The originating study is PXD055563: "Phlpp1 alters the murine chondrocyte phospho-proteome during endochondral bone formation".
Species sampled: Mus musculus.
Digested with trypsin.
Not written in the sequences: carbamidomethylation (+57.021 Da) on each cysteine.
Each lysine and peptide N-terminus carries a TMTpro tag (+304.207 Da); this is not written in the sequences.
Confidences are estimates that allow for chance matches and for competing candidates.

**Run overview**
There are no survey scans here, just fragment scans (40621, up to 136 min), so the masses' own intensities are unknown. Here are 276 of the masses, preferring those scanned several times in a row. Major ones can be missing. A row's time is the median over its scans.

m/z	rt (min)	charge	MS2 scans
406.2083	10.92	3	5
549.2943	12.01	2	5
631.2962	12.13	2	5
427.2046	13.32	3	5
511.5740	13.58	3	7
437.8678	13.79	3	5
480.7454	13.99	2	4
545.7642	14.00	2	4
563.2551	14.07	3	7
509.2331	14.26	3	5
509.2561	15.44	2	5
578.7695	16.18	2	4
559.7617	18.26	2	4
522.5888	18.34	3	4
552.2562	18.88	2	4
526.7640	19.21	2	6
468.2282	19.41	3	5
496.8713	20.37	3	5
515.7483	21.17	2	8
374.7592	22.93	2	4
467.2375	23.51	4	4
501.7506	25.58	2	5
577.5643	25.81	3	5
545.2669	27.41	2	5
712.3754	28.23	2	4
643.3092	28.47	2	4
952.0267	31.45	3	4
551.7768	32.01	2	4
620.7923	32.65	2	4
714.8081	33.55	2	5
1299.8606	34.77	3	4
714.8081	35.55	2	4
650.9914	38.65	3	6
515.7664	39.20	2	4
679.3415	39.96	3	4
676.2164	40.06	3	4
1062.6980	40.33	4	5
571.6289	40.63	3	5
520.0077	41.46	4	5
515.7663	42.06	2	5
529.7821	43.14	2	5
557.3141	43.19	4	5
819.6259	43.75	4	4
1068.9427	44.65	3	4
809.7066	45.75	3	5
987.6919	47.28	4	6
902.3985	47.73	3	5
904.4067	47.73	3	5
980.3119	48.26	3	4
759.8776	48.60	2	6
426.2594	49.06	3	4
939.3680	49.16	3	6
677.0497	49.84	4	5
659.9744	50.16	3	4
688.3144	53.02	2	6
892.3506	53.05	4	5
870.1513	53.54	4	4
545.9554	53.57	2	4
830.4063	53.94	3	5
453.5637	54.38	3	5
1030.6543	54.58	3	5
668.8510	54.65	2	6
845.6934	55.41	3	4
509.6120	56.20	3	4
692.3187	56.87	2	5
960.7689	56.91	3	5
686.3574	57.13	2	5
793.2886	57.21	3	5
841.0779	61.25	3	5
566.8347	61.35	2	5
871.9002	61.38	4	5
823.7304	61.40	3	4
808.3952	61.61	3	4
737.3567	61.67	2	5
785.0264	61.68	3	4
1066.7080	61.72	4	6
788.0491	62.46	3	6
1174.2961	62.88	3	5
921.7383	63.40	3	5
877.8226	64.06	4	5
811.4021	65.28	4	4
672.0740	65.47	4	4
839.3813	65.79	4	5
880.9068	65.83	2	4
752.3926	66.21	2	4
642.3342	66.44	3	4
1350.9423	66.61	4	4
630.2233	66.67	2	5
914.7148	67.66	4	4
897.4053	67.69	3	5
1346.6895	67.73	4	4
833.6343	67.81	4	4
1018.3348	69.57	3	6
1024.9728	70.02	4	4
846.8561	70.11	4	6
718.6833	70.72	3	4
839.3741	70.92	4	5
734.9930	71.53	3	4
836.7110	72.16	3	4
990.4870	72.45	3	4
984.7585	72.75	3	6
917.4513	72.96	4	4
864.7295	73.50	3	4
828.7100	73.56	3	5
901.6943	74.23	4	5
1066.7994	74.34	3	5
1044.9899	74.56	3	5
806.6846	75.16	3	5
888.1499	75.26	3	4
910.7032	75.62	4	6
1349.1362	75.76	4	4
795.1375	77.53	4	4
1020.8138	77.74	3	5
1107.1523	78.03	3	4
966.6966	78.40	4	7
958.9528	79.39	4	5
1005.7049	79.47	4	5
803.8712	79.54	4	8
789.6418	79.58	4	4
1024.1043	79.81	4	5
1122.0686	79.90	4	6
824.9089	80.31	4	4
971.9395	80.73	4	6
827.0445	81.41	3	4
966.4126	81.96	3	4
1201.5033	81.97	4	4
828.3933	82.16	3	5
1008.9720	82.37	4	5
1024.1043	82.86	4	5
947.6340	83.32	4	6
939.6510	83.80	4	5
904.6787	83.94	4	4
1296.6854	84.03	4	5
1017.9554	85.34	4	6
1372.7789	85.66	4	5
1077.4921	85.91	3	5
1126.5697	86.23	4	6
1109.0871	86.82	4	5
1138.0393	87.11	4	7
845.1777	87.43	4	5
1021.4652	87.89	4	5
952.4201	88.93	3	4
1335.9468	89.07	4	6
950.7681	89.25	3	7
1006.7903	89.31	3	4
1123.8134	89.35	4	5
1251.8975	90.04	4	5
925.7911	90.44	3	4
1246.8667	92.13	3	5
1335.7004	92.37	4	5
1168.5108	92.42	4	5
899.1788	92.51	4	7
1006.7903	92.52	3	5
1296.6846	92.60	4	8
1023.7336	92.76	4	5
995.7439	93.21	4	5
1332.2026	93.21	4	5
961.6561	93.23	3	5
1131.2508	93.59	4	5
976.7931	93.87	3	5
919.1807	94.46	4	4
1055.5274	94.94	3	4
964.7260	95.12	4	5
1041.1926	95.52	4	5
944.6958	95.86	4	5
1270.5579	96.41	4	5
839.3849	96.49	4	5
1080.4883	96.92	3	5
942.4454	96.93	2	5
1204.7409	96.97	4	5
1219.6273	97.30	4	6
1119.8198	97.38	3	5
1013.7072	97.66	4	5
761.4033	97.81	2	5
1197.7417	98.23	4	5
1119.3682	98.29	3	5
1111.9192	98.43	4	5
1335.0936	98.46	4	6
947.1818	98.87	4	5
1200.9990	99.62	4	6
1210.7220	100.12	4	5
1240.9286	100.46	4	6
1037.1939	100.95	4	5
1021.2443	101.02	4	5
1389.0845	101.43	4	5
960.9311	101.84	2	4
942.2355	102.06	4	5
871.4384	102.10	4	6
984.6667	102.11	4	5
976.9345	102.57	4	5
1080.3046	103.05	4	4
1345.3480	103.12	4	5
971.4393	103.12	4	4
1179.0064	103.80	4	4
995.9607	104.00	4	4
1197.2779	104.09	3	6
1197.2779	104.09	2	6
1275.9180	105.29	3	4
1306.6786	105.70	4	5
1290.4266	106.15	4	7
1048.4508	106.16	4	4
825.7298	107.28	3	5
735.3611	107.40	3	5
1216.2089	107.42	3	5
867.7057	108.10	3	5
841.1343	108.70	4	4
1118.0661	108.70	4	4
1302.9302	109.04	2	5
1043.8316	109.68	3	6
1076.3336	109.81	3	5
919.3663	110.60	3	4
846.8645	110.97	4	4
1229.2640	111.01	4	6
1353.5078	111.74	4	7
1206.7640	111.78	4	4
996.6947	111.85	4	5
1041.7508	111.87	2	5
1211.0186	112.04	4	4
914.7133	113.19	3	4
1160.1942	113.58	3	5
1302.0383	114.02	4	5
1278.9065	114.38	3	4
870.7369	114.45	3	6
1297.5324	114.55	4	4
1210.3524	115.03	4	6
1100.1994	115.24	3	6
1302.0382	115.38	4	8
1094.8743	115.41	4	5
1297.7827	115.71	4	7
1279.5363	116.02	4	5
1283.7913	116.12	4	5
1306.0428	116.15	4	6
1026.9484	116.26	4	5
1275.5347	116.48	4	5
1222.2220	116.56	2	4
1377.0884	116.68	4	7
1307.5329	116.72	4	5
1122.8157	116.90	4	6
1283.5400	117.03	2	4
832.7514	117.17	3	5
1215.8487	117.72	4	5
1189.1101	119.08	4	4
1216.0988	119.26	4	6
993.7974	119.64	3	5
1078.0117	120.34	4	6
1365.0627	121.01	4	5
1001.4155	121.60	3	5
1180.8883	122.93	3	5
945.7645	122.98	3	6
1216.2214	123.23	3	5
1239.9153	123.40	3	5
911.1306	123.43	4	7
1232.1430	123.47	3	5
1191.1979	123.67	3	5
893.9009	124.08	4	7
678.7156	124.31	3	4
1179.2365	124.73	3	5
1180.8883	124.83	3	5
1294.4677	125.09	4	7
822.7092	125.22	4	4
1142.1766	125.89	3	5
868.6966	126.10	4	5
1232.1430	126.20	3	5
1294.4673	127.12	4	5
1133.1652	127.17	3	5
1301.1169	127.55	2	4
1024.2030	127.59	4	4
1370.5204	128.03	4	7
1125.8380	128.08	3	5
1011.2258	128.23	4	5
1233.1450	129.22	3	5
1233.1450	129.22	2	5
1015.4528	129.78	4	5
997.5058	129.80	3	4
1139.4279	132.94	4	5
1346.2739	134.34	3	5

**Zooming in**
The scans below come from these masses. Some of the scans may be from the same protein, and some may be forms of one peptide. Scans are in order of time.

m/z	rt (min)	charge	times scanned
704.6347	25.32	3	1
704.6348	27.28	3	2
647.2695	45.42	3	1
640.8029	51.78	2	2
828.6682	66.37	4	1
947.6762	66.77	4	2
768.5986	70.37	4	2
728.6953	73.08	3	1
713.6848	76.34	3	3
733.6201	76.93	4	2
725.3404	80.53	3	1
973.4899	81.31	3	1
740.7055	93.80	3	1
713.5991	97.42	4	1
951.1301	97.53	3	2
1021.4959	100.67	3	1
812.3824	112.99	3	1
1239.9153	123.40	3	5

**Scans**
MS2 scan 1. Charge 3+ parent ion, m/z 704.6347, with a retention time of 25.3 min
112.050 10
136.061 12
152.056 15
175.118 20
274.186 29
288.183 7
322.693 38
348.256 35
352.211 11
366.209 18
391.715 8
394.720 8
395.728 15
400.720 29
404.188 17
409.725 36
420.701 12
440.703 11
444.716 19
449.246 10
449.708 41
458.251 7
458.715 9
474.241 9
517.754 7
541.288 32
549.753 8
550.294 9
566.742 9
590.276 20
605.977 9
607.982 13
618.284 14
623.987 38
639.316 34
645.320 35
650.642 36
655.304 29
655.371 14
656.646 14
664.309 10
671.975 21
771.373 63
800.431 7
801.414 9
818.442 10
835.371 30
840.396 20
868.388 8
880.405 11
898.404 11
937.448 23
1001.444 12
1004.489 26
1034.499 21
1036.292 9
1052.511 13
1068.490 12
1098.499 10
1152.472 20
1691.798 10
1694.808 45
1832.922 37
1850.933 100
Proposed sequence: RNS[Phospho]SSPPS[Phospho]PSSM[Oxidation]NQR
Probability: 95%
Ions assigned: 175.118 y(1), 288.183 b(2)^2, 322.693 b(3)-98^2, 366.209 b(4)-98^2, 409.725 b(5)-98^2, 449.708 b(5)-18^2, 458.251 b(6)-98^2, 458.715 b(5)^2, 549.753 y(10)-98^2, 590.276 b(8)-98^2, 671.975 precursor-98^3, 771.373 y(7)-64, 818.442 b(5)-98, 835.371 y(7), 898.404 b(5)-18, 1001.444 y(9)-98, 1098.499 y(10)-98

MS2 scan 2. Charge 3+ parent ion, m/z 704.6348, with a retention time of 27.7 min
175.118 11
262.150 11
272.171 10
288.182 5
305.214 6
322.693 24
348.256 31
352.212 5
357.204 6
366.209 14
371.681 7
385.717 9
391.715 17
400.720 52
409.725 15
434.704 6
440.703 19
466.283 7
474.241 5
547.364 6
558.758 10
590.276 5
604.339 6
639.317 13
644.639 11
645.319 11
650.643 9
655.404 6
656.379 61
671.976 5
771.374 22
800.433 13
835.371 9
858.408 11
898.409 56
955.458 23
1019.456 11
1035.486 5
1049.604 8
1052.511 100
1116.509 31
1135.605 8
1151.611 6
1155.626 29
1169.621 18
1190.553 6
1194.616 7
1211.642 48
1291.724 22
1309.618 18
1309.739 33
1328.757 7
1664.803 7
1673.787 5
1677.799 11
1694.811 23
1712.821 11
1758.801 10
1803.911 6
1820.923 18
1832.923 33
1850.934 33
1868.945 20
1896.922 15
Same precursor as scan 1, but 2 min later. A modification may sit on another residue here, which would move the fragments between the two sites. The peaks in common include scan 1's b(2)^2, y(1) and y(7).
Proposed sequence: RNS[Phospho]SS[Phospho]PPSPSSM[Oxidation]NQR
Probability: 95%
Ions assigned: 175.118 y(1), 288.182 b(2)^2, 305.214 intact tag, 322.693 b(3)-98^2, 366.209 b(4)-98^2, 371.681 b(3)^2, 547.364 a(2), 558.758 y(10)^2, 590.276 b(8)-98^2, 671.976 precursor-98^3, 771.374 y(7)-64, 835.371 y(7), 858.408 y(8)-64, 898.409 b(5)-98, 955.458 y(9)-64, 1019.456 y(9), 1052.511 y(10)-64, 1116.509 y(10)

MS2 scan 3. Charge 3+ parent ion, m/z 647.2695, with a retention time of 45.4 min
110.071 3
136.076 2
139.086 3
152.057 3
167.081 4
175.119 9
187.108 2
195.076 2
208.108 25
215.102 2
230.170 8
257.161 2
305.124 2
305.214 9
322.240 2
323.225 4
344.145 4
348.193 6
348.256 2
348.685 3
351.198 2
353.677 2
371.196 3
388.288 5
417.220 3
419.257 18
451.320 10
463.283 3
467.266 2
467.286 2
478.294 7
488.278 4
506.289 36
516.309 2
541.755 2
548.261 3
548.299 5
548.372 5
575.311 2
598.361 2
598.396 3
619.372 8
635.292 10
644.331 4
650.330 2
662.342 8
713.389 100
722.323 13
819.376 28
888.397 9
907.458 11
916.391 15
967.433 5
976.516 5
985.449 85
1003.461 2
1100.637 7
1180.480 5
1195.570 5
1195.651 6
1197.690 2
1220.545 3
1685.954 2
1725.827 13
Proposed sequence: NSSS[Phospho]PPS[Phospho]PSSMNQR
Probability: 85%
Next best: NSS[Phospho]SPPS[Phospho]PSSMNQR 10%
The fragments leave the site open.
Ions assigned, taking the likeliest candidate: 175.119 y(1), 305.214 intact tag, 417.220 y(3), 419.257 b(1), 478.294 a(2), 488.278 b(2)-18, 506.289 b(2), 541.755 y(10)-98^2, 548.261 y(4), 575.311 b(3)-18, 635.292 y(5), 662.342 b(4)-98, 722.323 y(6), 819.376 y(7), 888.397 y(8)-98, 985.449 y(9)-98, 1180.480 y(10)

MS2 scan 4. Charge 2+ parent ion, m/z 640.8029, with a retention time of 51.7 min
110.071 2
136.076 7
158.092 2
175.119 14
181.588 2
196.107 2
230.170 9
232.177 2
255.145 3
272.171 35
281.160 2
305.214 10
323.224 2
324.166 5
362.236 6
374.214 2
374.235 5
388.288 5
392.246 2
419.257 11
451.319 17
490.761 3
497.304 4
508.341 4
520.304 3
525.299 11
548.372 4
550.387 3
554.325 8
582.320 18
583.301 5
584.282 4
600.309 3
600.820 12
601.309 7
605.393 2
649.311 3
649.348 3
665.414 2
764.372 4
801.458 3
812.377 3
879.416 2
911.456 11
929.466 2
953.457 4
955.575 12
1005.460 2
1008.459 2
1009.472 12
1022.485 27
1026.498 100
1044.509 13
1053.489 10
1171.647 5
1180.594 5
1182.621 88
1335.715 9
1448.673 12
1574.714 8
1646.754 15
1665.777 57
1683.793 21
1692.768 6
Proposed sequence: NYPYS[Phospho]PR
Probability: 95%
Ions assigned: 136.076 Imm-Y, 158.092 y(1)-17, 175.119 y(1), 255.145 y(2)-17, 272.171 y(2), 305.214 intact tag, 419.257 b(1), 554.325 a(2), 582.320 b(2), 601.309 y(5)-98, 764.372 y(6)-98, 911.456 b(5)-98

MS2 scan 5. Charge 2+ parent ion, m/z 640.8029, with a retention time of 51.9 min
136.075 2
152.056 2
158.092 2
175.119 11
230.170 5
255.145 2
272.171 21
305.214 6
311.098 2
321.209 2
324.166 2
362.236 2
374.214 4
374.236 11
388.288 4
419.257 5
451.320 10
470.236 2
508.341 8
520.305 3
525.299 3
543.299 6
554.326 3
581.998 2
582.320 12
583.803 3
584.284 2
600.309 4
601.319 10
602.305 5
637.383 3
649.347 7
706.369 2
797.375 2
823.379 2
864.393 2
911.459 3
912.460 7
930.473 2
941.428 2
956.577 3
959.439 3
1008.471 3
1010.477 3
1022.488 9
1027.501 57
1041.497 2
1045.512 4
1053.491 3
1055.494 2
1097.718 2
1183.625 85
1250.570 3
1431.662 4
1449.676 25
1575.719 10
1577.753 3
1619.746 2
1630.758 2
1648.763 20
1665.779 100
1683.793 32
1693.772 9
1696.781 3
The same precursor as scan 4 and at about the same time. Shared peaks include scan 4's b(1), b(2), y(1) and y(2).
Proposed sequence: NYPYS[Phospho]PR
Probability: 90%
Ions assigned: 136.075 Imm-Y, 158.092 y(1)-17, 175.119 y(1), 255.145 y(2)-17, 272.171 y(2), 305.214 intact tag, 419.257 b(1), 554.326 a(2), 582.320 b(2), 601.319 y(5)-98, 911.459 b(5)-98

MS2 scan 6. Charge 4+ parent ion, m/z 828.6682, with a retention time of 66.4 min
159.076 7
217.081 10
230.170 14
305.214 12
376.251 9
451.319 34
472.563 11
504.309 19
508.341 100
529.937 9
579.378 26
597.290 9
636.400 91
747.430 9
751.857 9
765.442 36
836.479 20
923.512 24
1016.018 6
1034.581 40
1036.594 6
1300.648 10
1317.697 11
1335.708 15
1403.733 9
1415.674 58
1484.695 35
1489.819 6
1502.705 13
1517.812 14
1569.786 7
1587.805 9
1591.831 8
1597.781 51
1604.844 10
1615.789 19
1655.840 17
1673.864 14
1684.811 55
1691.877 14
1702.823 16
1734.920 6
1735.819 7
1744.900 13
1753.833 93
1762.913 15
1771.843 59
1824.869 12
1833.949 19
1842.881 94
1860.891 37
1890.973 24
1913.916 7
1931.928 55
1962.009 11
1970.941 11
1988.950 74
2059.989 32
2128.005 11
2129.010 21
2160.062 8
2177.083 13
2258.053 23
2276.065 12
Proposed sequence: AQPAHRS[Phospho]PADSLSSAAGASELSAEGAGK
Probability: 98%
Ions assigned: 159.076 int. SA, 217.081 int. SE, 305.214 intact tag, 376.251 b(1), 451.319 y(1), 472.563 b(10)^3, 504.309 b(2), 508.341 y(2), 579.378 y(3), 597.290 b(14)^3, 636.400 y(4), 747.430 y(5)-18, 751.857 b(11)^2, 765.442 y(5), 836.479 y(6), 923.512 y(7), 1034.581 b(7)-98, 1036.594 y(8), 1300.648 b(9), 1317.697 b(10)-98, 1415.674 b(10), 1484.695 b(11)-18, 1502.705 b(11), 1517.812 b(12)-98, 1587.805 a(12), 1591.831 y(15)-18, 1597.781 b(12)-18, 1604.844 b(13)-98, 1615.789 b(12), 1684.811 b(13)-18, 1691.877 b(14)-98, 1702.823 b(13), 1762.913 b(15)-98, 1771.843 b(14)-18, 1833.949 b(16)-98, 1842.881 b(15)-18, 1860.891 b(15), 1890.973 b(17)-98, 1913.916 b(16)-18, 1931.928 b(16), 1962.009 b(18)-98, 1970.941 b(17)-18, 1988.950 b(17), 2059.989 b(18), 2129.010 b(19)-18, 2258.053 b(20)-18, 2276.065 b(20)

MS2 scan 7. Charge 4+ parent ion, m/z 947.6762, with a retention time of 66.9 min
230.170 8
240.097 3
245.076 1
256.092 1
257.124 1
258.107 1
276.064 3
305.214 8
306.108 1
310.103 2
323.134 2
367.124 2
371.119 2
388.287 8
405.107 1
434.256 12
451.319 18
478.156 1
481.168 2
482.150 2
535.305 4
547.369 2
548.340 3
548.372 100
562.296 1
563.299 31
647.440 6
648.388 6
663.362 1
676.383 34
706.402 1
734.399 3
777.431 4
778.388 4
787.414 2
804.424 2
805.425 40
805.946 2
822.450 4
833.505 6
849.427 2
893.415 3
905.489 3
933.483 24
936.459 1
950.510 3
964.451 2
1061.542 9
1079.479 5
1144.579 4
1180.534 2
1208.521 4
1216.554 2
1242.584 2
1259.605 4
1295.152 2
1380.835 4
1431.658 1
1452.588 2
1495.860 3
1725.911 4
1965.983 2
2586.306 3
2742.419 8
Proposed sequence: EELEQQT[Phospho]DGDCDEEDDDKDGEVPK
Probability: 99%
Ions assigned: 240.097 int. EQ-18, 245.076 int. DE, 257.124 int. QQ, 258.107 int. EQ, 276.064 int. DC, 305.214 intact tag, 405.107 int. CDE, 434.256 b(1), 451.319 y(1), 535.305 a(2), 548.372 y(2), 563.299 b(2), 647.440 y(3), 648.388 a(3), 663.362 int. DDK, 676.383 b(3), 734.399 int. KDGE, 777.431 a(4), 778.388 int. DDDK, 787.414 b(4)-18, 805.425 b(4), 805.946 y(9)^2, 833.505 y(5), 905.489 a(5), 933.483 b(5), 1061.542 b(6), 1144.579 b(7)-98, 1259.605 b(8)-98, 1380.835 y(7), 1431.658 b(10)-98, 1495.860 y(8), 1725.911 y(10), 1965.983 y(12)-18

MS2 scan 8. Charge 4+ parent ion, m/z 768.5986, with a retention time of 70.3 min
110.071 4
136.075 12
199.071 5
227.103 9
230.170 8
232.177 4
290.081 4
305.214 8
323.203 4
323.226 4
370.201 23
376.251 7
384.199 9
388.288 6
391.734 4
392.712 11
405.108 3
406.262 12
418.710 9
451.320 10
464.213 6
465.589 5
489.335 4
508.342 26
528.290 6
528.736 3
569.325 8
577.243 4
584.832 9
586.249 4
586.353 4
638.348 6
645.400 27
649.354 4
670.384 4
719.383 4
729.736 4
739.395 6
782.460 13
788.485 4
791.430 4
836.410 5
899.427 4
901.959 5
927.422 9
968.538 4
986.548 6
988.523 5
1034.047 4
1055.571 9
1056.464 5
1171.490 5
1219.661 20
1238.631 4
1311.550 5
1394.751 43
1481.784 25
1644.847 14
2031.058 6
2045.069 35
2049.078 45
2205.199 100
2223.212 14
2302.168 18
Proposed sequence: TYS[Phospho]ECEDGTYSPEISWHHGK
Probability: 99%
Ions assigned: 110.071 Imm-H, 136.075 Imm-Y, 305.214 intact tag, 323.203 y(3)^2, 391.734 y(4)^2, 405.108 int. CED, 406.262 b(1), 451.320 y(1), 465.589 y(9)^3, 508.342 y(2), 528.290 y(6)^2, 569.325 b(2), 584.832 y(7)^2, 638.348 b(3)-98, 645.400 y(3), 649.354 y(8)^2, 782.460 y(4), 901.959 y(13)^2, 927.422 b(5)-98, 968.538 y(5), 1055.571 y(6), 1056.464 b(6)-98, 1171.490 b(7)-98, 1394.751 y(9), 1481.784 y(10), 1644.847 y(11)

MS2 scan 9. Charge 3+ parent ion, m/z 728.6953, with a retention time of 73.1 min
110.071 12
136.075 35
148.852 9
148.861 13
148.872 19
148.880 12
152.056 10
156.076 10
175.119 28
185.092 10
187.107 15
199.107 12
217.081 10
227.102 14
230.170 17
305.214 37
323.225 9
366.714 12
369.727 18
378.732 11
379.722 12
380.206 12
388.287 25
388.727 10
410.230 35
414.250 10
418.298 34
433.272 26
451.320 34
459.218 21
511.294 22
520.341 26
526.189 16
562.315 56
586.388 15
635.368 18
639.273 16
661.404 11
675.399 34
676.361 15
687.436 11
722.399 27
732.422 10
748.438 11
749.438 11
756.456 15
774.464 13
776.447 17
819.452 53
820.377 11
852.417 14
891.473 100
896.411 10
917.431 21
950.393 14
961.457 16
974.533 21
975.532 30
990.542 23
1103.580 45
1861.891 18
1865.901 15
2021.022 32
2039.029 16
Proposed sequence: QELTDVNYPSDKS[Phospho]
Probability: 95%
Ions assigned: 136.075 Imm-Y, 305.214 intact tag, 410.230 y(5)-98^2, 433.272 b(1), 459.218 y(5)^2, 520.341 y(2)-98, 562.315 b(2), 635.368 y(3)-98, 675.399 b(3), 722.399 y(4)-98, 732.422 int. PSDK, 776.447 b(4), 819.452 y(5)-98, 820.377 y(4), 891.473 b(5), 917.431 y(5), 990.542 b(6)

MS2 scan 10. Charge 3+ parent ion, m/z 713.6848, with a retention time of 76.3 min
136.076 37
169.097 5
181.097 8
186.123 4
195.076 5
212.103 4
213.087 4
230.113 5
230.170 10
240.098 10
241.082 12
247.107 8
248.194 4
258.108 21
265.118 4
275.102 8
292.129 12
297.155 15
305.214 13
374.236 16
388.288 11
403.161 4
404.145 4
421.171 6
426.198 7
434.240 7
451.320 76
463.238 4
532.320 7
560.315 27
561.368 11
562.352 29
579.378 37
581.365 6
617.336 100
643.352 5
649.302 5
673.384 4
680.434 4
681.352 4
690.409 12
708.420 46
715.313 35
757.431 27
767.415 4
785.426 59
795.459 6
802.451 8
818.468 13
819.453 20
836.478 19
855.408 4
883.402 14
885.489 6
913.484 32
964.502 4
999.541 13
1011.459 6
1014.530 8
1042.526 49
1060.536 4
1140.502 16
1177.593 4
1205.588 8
Proposed sequence: S[Phospho]WGPAQEYQEQK
Probability: 99%
Ions assigned: 136.076 Imm-Y, 169.097 int. PA, 230.113 int. QE-28, 240.098 int. QE-18, 258.108 int. QE, 292.129 int. YQ, 297.155 int. PAQ, 305.214 intact tag, 403.161 int. QEY-18, 421.171 int. QEY, 426.198 int. PAQE, 451.320 y(1), 560.315 b(2)-98, 561.368 y(2)-18, 562.352 y(2)-17, 579.378 y(2), 617.336 b(3)-98, 690.409 y(3)-18, 708.420 y(3), 715.313 b(3), 785.426 b(5)-98, 818.468 y(4)-18, 819.453 y(4)-17, 836.478 y(4), 855.408 a(5), 883.402 b(5), 913.484 b(6)-98, 999.541 y(5), 1011.459 b(6), 1042.526 b(7)-98, 1140.502 b(7), 1205.588 b(8)-98

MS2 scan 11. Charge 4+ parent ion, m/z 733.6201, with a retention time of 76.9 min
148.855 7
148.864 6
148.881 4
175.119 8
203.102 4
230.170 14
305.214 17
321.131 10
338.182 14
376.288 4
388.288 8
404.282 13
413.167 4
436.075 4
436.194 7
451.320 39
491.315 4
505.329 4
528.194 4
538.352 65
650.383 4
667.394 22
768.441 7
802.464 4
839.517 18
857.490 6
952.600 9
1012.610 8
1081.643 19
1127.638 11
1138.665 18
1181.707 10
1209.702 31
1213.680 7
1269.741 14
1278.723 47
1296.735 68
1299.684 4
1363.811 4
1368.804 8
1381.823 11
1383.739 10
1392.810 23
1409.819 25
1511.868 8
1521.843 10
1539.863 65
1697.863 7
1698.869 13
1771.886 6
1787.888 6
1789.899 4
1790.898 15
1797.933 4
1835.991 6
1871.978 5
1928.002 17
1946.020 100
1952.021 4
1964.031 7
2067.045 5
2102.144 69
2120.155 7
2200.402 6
Proposed sequence: RQLHIEGASLELS[Phospho]DDDTESK
Probability: 98%
Ions assigned: 305.214 intact tag, 451.320 y(1), 538.352 y(2), 667.394 y(3), 768.441 y(4), 839.517 b(4), 952.600 b(5), 1081.643 b(6), 1138.665 b(7), 1181.707 a(8), 1209.702 b(8), 1278.723 b(9)-18, 1296.735 b(9), 1381.823 a(10), 1409.819 b(10), 1521.843 b(11)-17, 1835.991 b(14)-98

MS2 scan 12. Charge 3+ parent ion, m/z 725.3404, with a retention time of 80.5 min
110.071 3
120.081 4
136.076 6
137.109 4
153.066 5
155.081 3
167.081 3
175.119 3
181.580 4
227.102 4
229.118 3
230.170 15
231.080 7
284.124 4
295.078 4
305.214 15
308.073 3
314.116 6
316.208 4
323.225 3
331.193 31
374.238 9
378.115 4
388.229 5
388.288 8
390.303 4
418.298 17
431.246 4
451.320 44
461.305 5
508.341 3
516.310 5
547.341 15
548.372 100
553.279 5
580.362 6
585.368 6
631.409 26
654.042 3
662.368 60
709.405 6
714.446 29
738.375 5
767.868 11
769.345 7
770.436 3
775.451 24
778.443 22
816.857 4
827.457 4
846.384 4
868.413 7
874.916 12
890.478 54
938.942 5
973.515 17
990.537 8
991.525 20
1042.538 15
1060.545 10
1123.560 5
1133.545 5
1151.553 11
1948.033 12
Proposed sequence: LEDLDTCM[Oxidation]M[Oxidation]T[Phospho]PK
Probability: 99%
Ions assigned: 229.118 int. DL, 295.078 int. M[Oxidation]M[Oxidation], 305.214 intact tag, 308.073 int. CM[Oxidation], 316.208 y(3)-98^2, 390.303 a(1), 418.298 b(1), 451.320 y(1), 547.341 b(2), 548.372 y(2), 631.409 y(3)-98, 662.368 b(3), 775.451 b(4), 778.443 y(4)-98, 890.478 b(5), 973.515 b(6)-18, 991.525 b(6), 1123.560 a(7), 1133.545 b(7)-18, 1151.553 b(7)

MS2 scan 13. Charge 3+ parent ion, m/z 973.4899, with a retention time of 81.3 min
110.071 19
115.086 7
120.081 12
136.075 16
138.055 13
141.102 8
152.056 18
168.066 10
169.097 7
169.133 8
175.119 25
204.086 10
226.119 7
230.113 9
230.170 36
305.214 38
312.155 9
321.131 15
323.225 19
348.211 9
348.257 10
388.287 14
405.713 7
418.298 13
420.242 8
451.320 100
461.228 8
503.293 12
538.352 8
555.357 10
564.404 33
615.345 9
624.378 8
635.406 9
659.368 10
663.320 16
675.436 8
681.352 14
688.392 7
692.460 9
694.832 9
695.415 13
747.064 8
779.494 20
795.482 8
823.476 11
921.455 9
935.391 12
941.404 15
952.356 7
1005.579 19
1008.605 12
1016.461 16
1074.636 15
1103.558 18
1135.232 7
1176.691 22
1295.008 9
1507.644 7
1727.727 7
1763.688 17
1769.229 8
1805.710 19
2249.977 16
Proposed sequence: LHS[Phospho]AQLS[Phospho]PVDETPATQSQLK
Probability: 95%
Next best: LHS[Phospho]AQLSPVDET[Phospho]PATQSQLK 5%
The fragments leave the site open.
Ions assigned, taking the likeliest candidate: 110.071 Imm-H, 305.214 intact tag, 312.155 int. PVD, 348.211 b(4)-98^2, 418.298 b(1), 451.320 y(1), 461.228 b(5)^2, 555.357 b(2), 564.404 y(2), 624.378 b(3)-98, 675.436 y(3)-17, 692.460 y(3), 695.415 b(4)-98, 779.494 y(4), 823.476 b(5)-98, 921.455 b(5), 1008.605 y(6), 1103.558 b(7)-98, 1176.691 y(8)

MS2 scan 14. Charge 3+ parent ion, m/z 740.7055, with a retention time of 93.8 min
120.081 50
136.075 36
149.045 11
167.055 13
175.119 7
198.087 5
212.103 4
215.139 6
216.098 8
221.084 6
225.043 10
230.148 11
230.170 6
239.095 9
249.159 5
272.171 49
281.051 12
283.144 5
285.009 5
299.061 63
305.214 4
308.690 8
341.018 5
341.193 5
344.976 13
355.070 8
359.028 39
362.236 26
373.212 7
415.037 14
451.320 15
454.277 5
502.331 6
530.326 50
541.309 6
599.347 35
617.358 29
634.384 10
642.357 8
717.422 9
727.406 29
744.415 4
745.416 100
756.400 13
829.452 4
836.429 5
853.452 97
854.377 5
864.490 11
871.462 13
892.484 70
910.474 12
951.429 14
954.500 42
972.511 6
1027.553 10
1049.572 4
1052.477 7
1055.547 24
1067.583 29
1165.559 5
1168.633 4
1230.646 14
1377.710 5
Proposed sequence: GPASQFYITPNTSLS[Phospho]PR
Probability: 98%
Ions assigned: 120.081 Imm-F, 136.075 Imm-Y, 175.119 y(1), 198.087 int. SQ-18, 212.103 int. PN, 215.139 int. IT, 216.098 int. SQ, 272.171 y(2), 305.214 intact tag, 341.193 y(3)-98, 362.236 b(1), 454.277 y(4)-98, 502.331 a(3), 530.326 b(3), 541.309 y(5)-98, 599.347 b(4)-18, 617.358 b(4), 642.357 y(6)-98, 717.422 a(5), 727.406 b(5)-18, 745.416 b(5), 756.400 y(7)-98, 853.452 y(8)-98, 854.377 y(7), 864.490 a(6), 892.484 b(6), 951.429 y(8), 954.500 y(9)-98, 1027.553 a(7), 1052.477 y(9), 1055.547 b(7), 1067.583 y(10)-98, 1165.559 y(10), 1168.633 b(8), 1230.646 y(11)-98, 1377.710 y(12)-98

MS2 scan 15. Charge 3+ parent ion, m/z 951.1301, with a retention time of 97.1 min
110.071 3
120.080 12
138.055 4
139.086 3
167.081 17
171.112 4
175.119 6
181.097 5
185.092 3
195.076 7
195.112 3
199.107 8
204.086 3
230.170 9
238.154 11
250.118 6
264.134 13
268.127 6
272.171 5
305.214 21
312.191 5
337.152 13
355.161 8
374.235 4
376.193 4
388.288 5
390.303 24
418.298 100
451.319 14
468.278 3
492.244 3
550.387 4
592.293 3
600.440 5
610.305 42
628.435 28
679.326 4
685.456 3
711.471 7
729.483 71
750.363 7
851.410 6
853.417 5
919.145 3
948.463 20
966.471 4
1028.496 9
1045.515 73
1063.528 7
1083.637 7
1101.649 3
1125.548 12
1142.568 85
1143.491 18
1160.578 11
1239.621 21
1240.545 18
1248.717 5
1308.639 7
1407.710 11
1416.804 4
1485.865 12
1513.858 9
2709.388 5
Proposed sequence: IPITPTSSFVS[Phospho]PPPPTAS[Phospho]PHSNR
Probability: 98%
Ions assigned: 110.071 Imm-H, 120.080 Imm-F, 171.112 int. TP-28, 175.119 y(1), 181.097 int. TP-18, 195.112 int. PP, 199.107 int. TP, 305.214 intact tag, 312.191 int. PIT, 376.193 y(3), 390.303 a(1), 418.298 b(1), 592.293 y(5)-18, 600.440 a(3), 610.305 y(5), 628.435 b(3), 679.326 y(6)-98, 711.471 b(4)-18, 729.483 b(4), 750.363 y(7)-98, 851.410 y(8)-98, 948.463 y(9)-98, 1045.515 y(10)-98, 1083.637 b(8)-18, 1101.649 b(8), 1142.568 y(11)-98, 1143.491 y(10), 1239.621 y(12)-98, 1240.545 y(11), 1248.717 b(9), 1416.804 b(11)-98, 1513.858 b(12)-98

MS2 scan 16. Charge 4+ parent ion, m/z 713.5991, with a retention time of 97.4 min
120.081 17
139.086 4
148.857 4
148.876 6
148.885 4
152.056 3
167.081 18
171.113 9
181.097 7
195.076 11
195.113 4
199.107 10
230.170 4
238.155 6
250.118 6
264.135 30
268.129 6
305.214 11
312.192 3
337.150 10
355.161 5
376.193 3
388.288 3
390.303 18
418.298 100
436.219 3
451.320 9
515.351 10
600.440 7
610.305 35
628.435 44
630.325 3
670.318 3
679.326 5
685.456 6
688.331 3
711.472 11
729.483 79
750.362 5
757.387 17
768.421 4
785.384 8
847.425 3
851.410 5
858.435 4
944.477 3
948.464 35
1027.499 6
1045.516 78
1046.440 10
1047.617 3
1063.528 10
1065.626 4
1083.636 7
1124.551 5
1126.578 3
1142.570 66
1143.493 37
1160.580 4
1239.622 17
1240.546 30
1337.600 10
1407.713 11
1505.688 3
The same neutral mass as scan 15, at another charge and at about the same time. Recurring here: scan 15's b(1), b(3), b(4), y(3), y(5), y(10) and y(11).
Proposed sequence: IPITPTSSFVS[Phospho]PPPPTAS[Phospho]PHSNR
Probability: 85%
Next best: IPITPTS[Phospho]SFVSPPPPTAS[Phospho]PHSNR 5%; IPITPTSS[Phospho]FVSPPPPTAS[Phospho]PHSNR 5%
The fragments leave the site open.
Ions assigned, taking the likeliest candidate: 120.081 Imm-F, 171.113 int. TP-28, 181.097 int. TP-18, 195.113 int. PP, 199.107 int. TP, 305.214 intact tag, 312.192 int. PIT, 376.193 y(3), 390.303 a(1), 418.298 b(1), 515.351 b(2), 600.440 a(3), 610.305 y(5), 628.435 b(3), 679.326 y(6)-98, 711.472 b(4)-18, 729.483 b(4), 750.362 y(7)-98, 851.410 y(8)-98, 948.464 y(9)-98, 1045.516 y(10)-98, 1046.440 y(9), 1083.636 b(8)-18, 1142.570 y(11)-98, 1143.493 y(10), 1239.622 y(12)-98, 1240.546 y(11), 1337.600 y(12), 1505.688 y(14)-98

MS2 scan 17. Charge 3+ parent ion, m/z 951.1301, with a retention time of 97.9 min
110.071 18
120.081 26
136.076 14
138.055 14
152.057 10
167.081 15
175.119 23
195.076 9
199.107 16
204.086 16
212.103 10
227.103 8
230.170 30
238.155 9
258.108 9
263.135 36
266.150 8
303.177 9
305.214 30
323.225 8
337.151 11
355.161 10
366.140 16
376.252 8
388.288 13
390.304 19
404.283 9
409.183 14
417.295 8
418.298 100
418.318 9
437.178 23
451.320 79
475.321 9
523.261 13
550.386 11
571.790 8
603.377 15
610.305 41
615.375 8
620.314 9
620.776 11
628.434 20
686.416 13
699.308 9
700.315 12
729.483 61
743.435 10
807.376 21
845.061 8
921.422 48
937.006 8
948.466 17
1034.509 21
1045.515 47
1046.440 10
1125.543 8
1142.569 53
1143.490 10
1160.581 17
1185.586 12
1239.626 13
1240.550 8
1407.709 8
Proposed sequence: IPITPTSSFVS[Phospho]PPPPTAS[Phospho]PHSNR
Probability: 35%
Next best: IPITPTS[Phospho]SFVSPPPPTAS[Phospho]PHSNR 20%; IPITPT[Phospho]SSFVSPPPPTAS[Phospho]PHSNR 15%; IPITPTSS[Phospho]FVSPPPPTAS[Phospho]PHSNR 10%
The fragments leave the site open.
Ions assigned, taking the likeliest candidate: 110.071 Imm-H, 120.081 Imm-F, 175.119 y(1), 199.107 int. TP, 305.214 intact tag, 390.304 a(1), 418.298 b(1), 523.261 y(10)-98^2, 571.790 y(11)-98^2, 610.305 y(5), 620.314 y(12)-98^2, 620.776 y(11)^2, 628.434 b(3), 729.483 b(4), 948.466 y(9)-98, 1045.515 y(10)-98, 1046.440 y(9), 1142.569 y(11)-98, 1143.490 y(10), 1239.626 y(12)-98, 1240.550 y(11)

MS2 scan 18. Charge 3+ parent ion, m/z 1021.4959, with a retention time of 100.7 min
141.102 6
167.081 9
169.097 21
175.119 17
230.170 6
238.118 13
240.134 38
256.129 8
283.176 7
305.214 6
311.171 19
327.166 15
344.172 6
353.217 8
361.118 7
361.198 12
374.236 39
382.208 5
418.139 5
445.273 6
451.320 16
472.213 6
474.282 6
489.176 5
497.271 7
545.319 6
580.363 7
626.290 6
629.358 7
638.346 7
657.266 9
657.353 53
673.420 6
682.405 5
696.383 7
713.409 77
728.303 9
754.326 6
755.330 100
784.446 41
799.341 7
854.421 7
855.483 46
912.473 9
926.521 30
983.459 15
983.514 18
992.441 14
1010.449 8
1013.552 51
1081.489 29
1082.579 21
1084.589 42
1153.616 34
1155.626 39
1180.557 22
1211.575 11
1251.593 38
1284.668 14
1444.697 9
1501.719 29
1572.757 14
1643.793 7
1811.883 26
Proposed sequence: S[Phospho]PGEPSAAVAPAAAGCEAASAAAPAALWR
Probability: 99%
Ions assigned: 141.102 int. AP-28, 169.097 int. AP, 175.119 y(1), 238.118 int. PSA-18, 240.134 int. APA, 256.129 int. PSA, 305.214 intact tag, 311.171 int. APAA, 327.166 int. PSAA, 344.172 y(2)-17, 353.217 int. PAAL, 361.118 int. CEA, 361.198 y(2), 418.139 int. AGCE, 472.213 b(1), 474.282 y(3), 497.271 int. PSAAVA, 545.319 y(4), 626.290 b(3), 657.353 b(4)-98, 696.383 y(6)-17, 713.409 y(6), 755.330 b(4), 784.446 y(7), 855.483 y(8), 912.473 b(7)-98, 926.521 y(9), 983.514 b(8)-98, 992.441 b(7)-18, 1010.449 b(7), 1013.552 y(10), 1081.489 b(8), 1082.579 b(9)-98, 1084.589 y(11), 1153.616 b(10)-98, 1155.626 y(12), 1180.557 b(9), 1251.593 b(10), 1284.668 y(13), 1444.697 y(14), 1501.719 y(15), 1572.757 y(16), 1643.793 y(17), 1811.883 y(19)

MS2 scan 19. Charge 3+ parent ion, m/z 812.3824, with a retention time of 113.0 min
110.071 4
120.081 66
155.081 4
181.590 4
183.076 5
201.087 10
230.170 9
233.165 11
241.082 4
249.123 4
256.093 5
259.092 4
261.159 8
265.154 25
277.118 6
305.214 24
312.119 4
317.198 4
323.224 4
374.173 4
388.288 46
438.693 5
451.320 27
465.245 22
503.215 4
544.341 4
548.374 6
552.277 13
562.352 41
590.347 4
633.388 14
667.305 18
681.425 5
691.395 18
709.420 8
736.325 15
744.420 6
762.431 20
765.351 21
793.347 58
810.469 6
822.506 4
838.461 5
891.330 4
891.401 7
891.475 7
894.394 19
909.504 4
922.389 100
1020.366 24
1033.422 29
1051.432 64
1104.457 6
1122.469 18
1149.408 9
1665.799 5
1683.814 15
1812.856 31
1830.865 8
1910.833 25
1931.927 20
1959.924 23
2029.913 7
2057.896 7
Proposed sequence: CSDS[Phospho]GEEAEKEFIFV
Probability: 99%
Ions assigned: 120.081 Imm-F, 183.076 int. EA-18, 201.087 int. EA, 233.165 int. FI-28, 241.082 int. EE-18, 249.123 int. EF-28, 259.092 int. EE, 261.159 int. FI, 265.154 y(2), 277.118 int. EF, 305.214 intact tag, 465.245 b(1), 544.341 int. EK-18, 552.277 b(2), 562.352 int. EK, 633.388 int. AEK, 667.305 b(3), 691.395 int. EKE, 709.420 int. KEF, 736.325 b(4)-98, 762.431 int. EAEK, 793.347 b(5)-98, 822.506 int. KEFI, 838.461 int. EKEF, 891.330 b(5), 891.401 b(10)^2, 922.389 b(6)-98, 1020.366 b(6), 1051.432 b(7)-98, 1122.469 b(8)-98, 1149.408 b(7), 1683.814 b(10)-98, 1812.856 b(11)-98, 1910.833 b(11), 1959.924 b(12)-98, 2029.913 a(12), 2057.896 b(12)

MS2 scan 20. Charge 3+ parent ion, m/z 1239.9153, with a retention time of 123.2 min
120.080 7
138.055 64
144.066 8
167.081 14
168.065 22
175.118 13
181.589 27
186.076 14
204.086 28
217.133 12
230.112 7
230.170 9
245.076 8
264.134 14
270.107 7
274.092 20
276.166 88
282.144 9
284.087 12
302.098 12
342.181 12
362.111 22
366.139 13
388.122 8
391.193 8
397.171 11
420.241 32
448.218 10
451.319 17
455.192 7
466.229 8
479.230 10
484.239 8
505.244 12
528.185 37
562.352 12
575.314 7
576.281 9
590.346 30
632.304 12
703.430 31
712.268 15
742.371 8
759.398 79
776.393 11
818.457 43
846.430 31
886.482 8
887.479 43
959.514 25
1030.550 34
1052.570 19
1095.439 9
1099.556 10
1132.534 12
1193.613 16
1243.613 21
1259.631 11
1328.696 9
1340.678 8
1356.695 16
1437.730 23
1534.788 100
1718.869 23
Proposed sequence: DGLLDS[Phospho]PDSGLPPSPS[Phospho]PSPPFYALSPGTLDTR
Probability: 60%
Next best: DGLLDS[Phospho]PDSGLPPS[Phospho]PSPSPPFYALSPGTLDTR 30%; DGLLDS[Phospho]PDSGLPPSPSPS[Phospho]PPFYALSPGTLDTR 5%
The fragments leave the site open.
Ions assigned, taking the likeliest candidate: 120.080 Imm-F, 175.118 y(1), 264.134 int. PPS-18, 276.166 y(2), 282.144 int. PPS, 342.181 int. PPF, 362.111 int. PS[Phospho]P, 391.193 y(3), 420.241 b(1), 479.230 int. PFYA, 484.239 int. PGTLD, 505.244 int. PPFY, 562.352 a(3), 576.281 int. PPFYA, 590.346 b(3), 703.430 b(4), 742.371 y(7)-17, 759.398 y(7), 818.457 b(5), 846.430 y(8), 887.479 b(6)-98, 959.514 y(9), 1030.550 y(10), 1099.556 b(8)-98, 1132.534 y(21)^2, 1193.613 y(11), 1243.613 b(10)-98, 1340.678 y(12), 1356.695 b(11)-98, 1437.730 y(13), 1534.788 y(14), 1718.869 y(16)

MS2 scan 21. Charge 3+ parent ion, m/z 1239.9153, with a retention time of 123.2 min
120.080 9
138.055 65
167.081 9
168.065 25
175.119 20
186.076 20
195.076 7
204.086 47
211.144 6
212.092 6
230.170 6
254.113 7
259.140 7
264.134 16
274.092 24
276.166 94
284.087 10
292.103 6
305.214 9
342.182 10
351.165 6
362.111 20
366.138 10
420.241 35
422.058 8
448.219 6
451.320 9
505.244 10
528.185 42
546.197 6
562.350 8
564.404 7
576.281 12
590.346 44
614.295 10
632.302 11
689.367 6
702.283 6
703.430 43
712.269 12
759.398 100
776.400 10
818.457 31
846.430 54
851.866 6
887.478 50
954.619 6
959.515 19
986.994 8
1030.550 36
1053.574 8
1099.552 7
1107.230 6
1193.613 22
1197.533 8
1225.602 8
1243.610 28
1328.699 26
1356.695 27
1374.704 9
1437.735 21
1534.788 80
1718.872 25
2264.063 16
Proposed sequence: DGLLDS[Phospho]PDSGLPPSPS[Phospho]PSPPFYALSPGTLDTR
Probability: 60%
Next best: DGLLDS[Phospho]PDSGLPPS[Phospho]PSPSPPFYALSPGTLDTR 35%
The fragments leave the site open.
Ions assigned, taking the likeliest candidate: 120.080 Imm-F, 175.119 y(1), 211.144 int. LP, 259.140 y(2)-17, 276.166 y(2), 305.214 intact tag, 342.182 int. PPF, 362.111 int. PS[Phospho]P, 420.241 b(1), 505.244 int. PPFY, 546.197 int. PPSPS[Phospho], 562.350 a(3), 576.281 int. PPFYA, 590.346 b(3), 689.367 int. PPFYAL, 703.430 b(4), 759.398 y(7), 818.457 b(5), 846.430 y(8), 887.478 b(6)-98, 959.515 y(9), 1030.550 y(10), 1099.552 b(8)-98, 1193.613 y(11), 1197.533 b(8), 1243.610 b(10)-98, 1356.695 b(11)-98, 1437.735 y(13), 1534.788 y(14), 1718.872 y(16), 2264.063 y(21)

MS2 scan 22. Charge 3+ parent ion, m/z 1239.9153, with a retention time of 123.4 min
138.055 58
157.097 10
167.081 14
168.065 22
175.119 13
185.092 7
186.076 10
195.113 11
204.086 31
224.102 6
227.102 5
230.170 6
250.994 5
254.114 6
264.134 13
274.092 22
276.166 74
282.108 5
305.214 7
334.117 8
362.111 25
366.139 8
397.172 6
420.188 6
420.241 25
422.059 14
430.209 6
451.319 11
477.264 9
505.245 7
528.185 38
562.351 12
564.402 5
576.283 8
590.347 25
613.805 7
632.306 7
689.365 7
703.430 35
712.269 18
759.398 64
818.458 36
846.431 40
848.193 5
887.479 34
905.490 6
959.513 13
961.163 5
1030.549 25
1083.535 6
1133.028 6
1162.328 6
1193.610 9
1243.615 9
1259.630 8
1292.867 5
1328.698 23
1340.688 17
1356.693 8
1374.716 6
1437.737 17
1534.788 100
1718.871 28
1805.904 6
Proposed sequence: DGLLDSPDS[Phospho]GLPPS[Phospho]PSPSPPFYALSPGTLDTR
Probability: 45%
Next best: DGLLDSPDS[Phospho]GLPPSPS[Phospho]PSPPFYALSPGTLDTR 20%; DGLLDS[Phospho]PDSGLPPS[Phospho]PSPSPPFYALSPGTLDTR 10%; DGLLDSPDSGLPPS[Phospho]PS[Phospho]PSPPFYALSPGTLDTR 10%
The fragments leave the site open.
Ions assigned, taking the likeliest candidate: 157.097 int. SP-28, 167.081 int. SP-18, 175.119 y(1), 185.092 int. SP, 195.113 int. PP, 276.166 y(2), 305.214 intact tag, 362.111 int. PPS[Phospho], 420.241 b(1), 477.264 b(2), 505.245 int. PPFY, 562.351 a(3), 576.283 int. PPFYA, 590.347 b(3), 689.365 int. PPFYAL, 703.430 b(4), 759.398 y(7), 818.458 b(5), 846.431 y(8), 887.479 b(6)-18, 905.490 b(6), 959.513 y(9), 1030.549 y(10), 1193.610 y(11), 1243.615 b(10)-98, 1340.688 y(12), 1356.693 b(11)-98, 1437.737 y(13), 1534.788 y(14), 1718.871 y(16), 1805.904 y(17)

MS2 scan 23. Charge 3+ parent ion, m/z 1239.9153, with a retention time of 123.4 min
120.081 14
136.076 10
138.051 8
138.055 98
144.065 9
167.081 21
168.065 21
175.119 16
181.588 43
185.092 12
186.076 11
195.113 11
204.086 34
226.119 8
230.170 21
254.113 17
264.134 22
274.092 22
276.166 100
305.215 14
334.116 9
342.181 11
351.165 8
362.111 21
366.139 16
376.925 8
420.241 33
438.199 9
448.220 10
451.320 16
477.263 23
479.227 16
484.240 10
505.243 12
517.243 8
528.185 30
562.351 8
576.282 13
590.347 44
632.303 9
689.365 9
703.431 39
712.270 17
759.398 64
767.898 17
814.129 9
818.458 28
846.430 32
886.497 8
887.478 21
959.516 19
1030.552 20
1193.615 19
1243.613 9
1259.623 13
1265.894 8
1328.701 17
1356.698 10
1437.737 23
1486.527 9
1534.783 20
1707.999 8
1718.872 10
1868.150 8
Proposed sequence: DGLLDS[Phospho]PDSGLPPSPS[Phospho]PSPPFYALSPGTLDTR
Probability: 45%
Next best: DGLLDS[Phospho]PDSGLPPS[Phospho]PSPSPPFYALSPGTLDTR 35%; DGLLDS[Phospho]PDSGLPPSPSPS[Phospho]PPFYALSPGTLDTR 5%
The fragments leave the site open.
Ions assigned, taking the likeliest candidate: 120.081 Imm-F, 136.076 Imm-Y, 167.081 int. PS-18, 175.119 y(1), 185.092 int. PS, 195.113 int. PP, 276.166 y(2), 305.215 intact tag, 342.181 int. PPF, 362.111 int. PS[Phospho]P, 420.241 b(1), 477.263 b(2), 479.227 int. PFYA, 484.240 int. PGTLD, 505.243 int. PPFY, 562.351 a(3), 576.282 int. PPFYA, 590.347 b(3), 689.365 int. PPFYAL, 703.431 b(4), 759.398 y(7), 767.898 y(14)^2, 818.458 b(5), 846.430 y(8), 887.478 b(6)-98, 959.516 y(9), 1030.552 y(10), 1193.615 y(11), 1243.613 b(10)-98, 1356.698 b(11)-98, 1437.737 y(13), 1534.783 y(14), 1718.872 y(16)

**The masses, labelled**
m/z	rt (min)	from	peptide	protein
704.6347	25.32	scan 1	RNS[Phospho]SSPPS[Phospho]PSSM[Oxidation]NQR	Irf2bp2
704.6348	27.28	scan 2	RNS[Phospho]SS[Phospho]PPSPSSM[Oxidation]NQR	Irf2bp2
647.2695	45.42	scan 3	NSSS[Phospho]PPS[Phospho]PSSMNQR (site uncertain)	Irf2bp2
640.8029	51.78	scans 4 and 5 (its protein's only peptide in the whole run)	NYPYS[Phospho]PR	Babam2 (rests on one peptide)
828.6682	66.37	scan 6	AQPAHRS[Phospho]PADSLSSAAGASELSAEGAGK	Irf2bp2
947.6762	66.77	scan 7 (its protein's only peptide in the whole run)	EELEQQT[Phospho]DGDCDEEDDDKDGEVPK	Sec62 (rests on one peptide)
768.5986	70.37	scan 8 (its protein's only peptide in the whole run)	TYS[Phospho]ECEDGTYSPEISWHHGK	Ptdss1 (rests on one peptide)
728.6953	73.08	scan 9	QELTDVNYPSDKS[Phospho]	Sirt1
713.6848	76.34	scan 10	S[Phospho]WGPAQEYQEQK	Carmil1
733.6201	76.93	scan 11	RQLHIEGASLELS[Phospho]DDDTESK	Myh10
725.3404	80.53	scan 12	LEDLDTCM[Oxidation]M[Oxidation]T[Phospho]PK	Carmil1
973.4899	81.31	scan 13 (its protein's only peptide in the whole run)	LHS[Phospho]AQLS[Phospho]PVDETPATQSQLK (site uncertain)	Cenpu (rests on one peptide)
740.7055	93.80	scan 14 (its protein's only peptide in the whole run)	GPASQFYITPNTSLS[Phospho]PR	Ylpm1 (rests on one peptide)
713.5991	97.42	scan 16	IPITPTSSFVS[Phospho]PPPPTAS[Phospho]PHSNR (site uncertain)	Irf2bp2
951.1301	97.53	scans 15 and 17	IPITPTSSFVS[Phospho]PPPPTAS[Phospho]PHSNR	Irf2bp2
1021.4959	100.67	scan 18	S[Phospho]PGEPSAAVAPAAAGCEAASAAAPAALWR	Sirt1
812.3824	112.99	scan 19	CSDS[Phospho]GEEAEKEFIFV	Carmil1
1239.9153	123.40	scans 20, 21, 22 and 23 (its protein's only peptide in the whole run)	DGLLDS[Phospho]PDSGLPPSPS[Phospho]PSPPFYALSPGTLDTR (site uncertain)	Rflna (rests on one peptide)

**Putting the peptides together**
- Scans 1, 2, 3, 6, 15, 16 and 17: 4 peptides of Interferon regulatory factor 2-binding protein 2 (Irf2bp2, E9Q1P8). These scans cover residues 244-271, 372-394 and 436-450 of its 570 residues.
- Scans 9 and 18: 2 peptides of NAD-dependent protein deacetylase sirtuin-1 (Sirt1, Q923E4). These scans cover residues 46-74 and 725-737 of its 737 residues.
- Scans 10, 12 and 19: 3 peptides of F-actin-uncapping protein LRRC16A (Carmil1, Q6EDY6). These scans cover residues 911-922, 1335-1346 and 1360-1374 of its 1374 residues.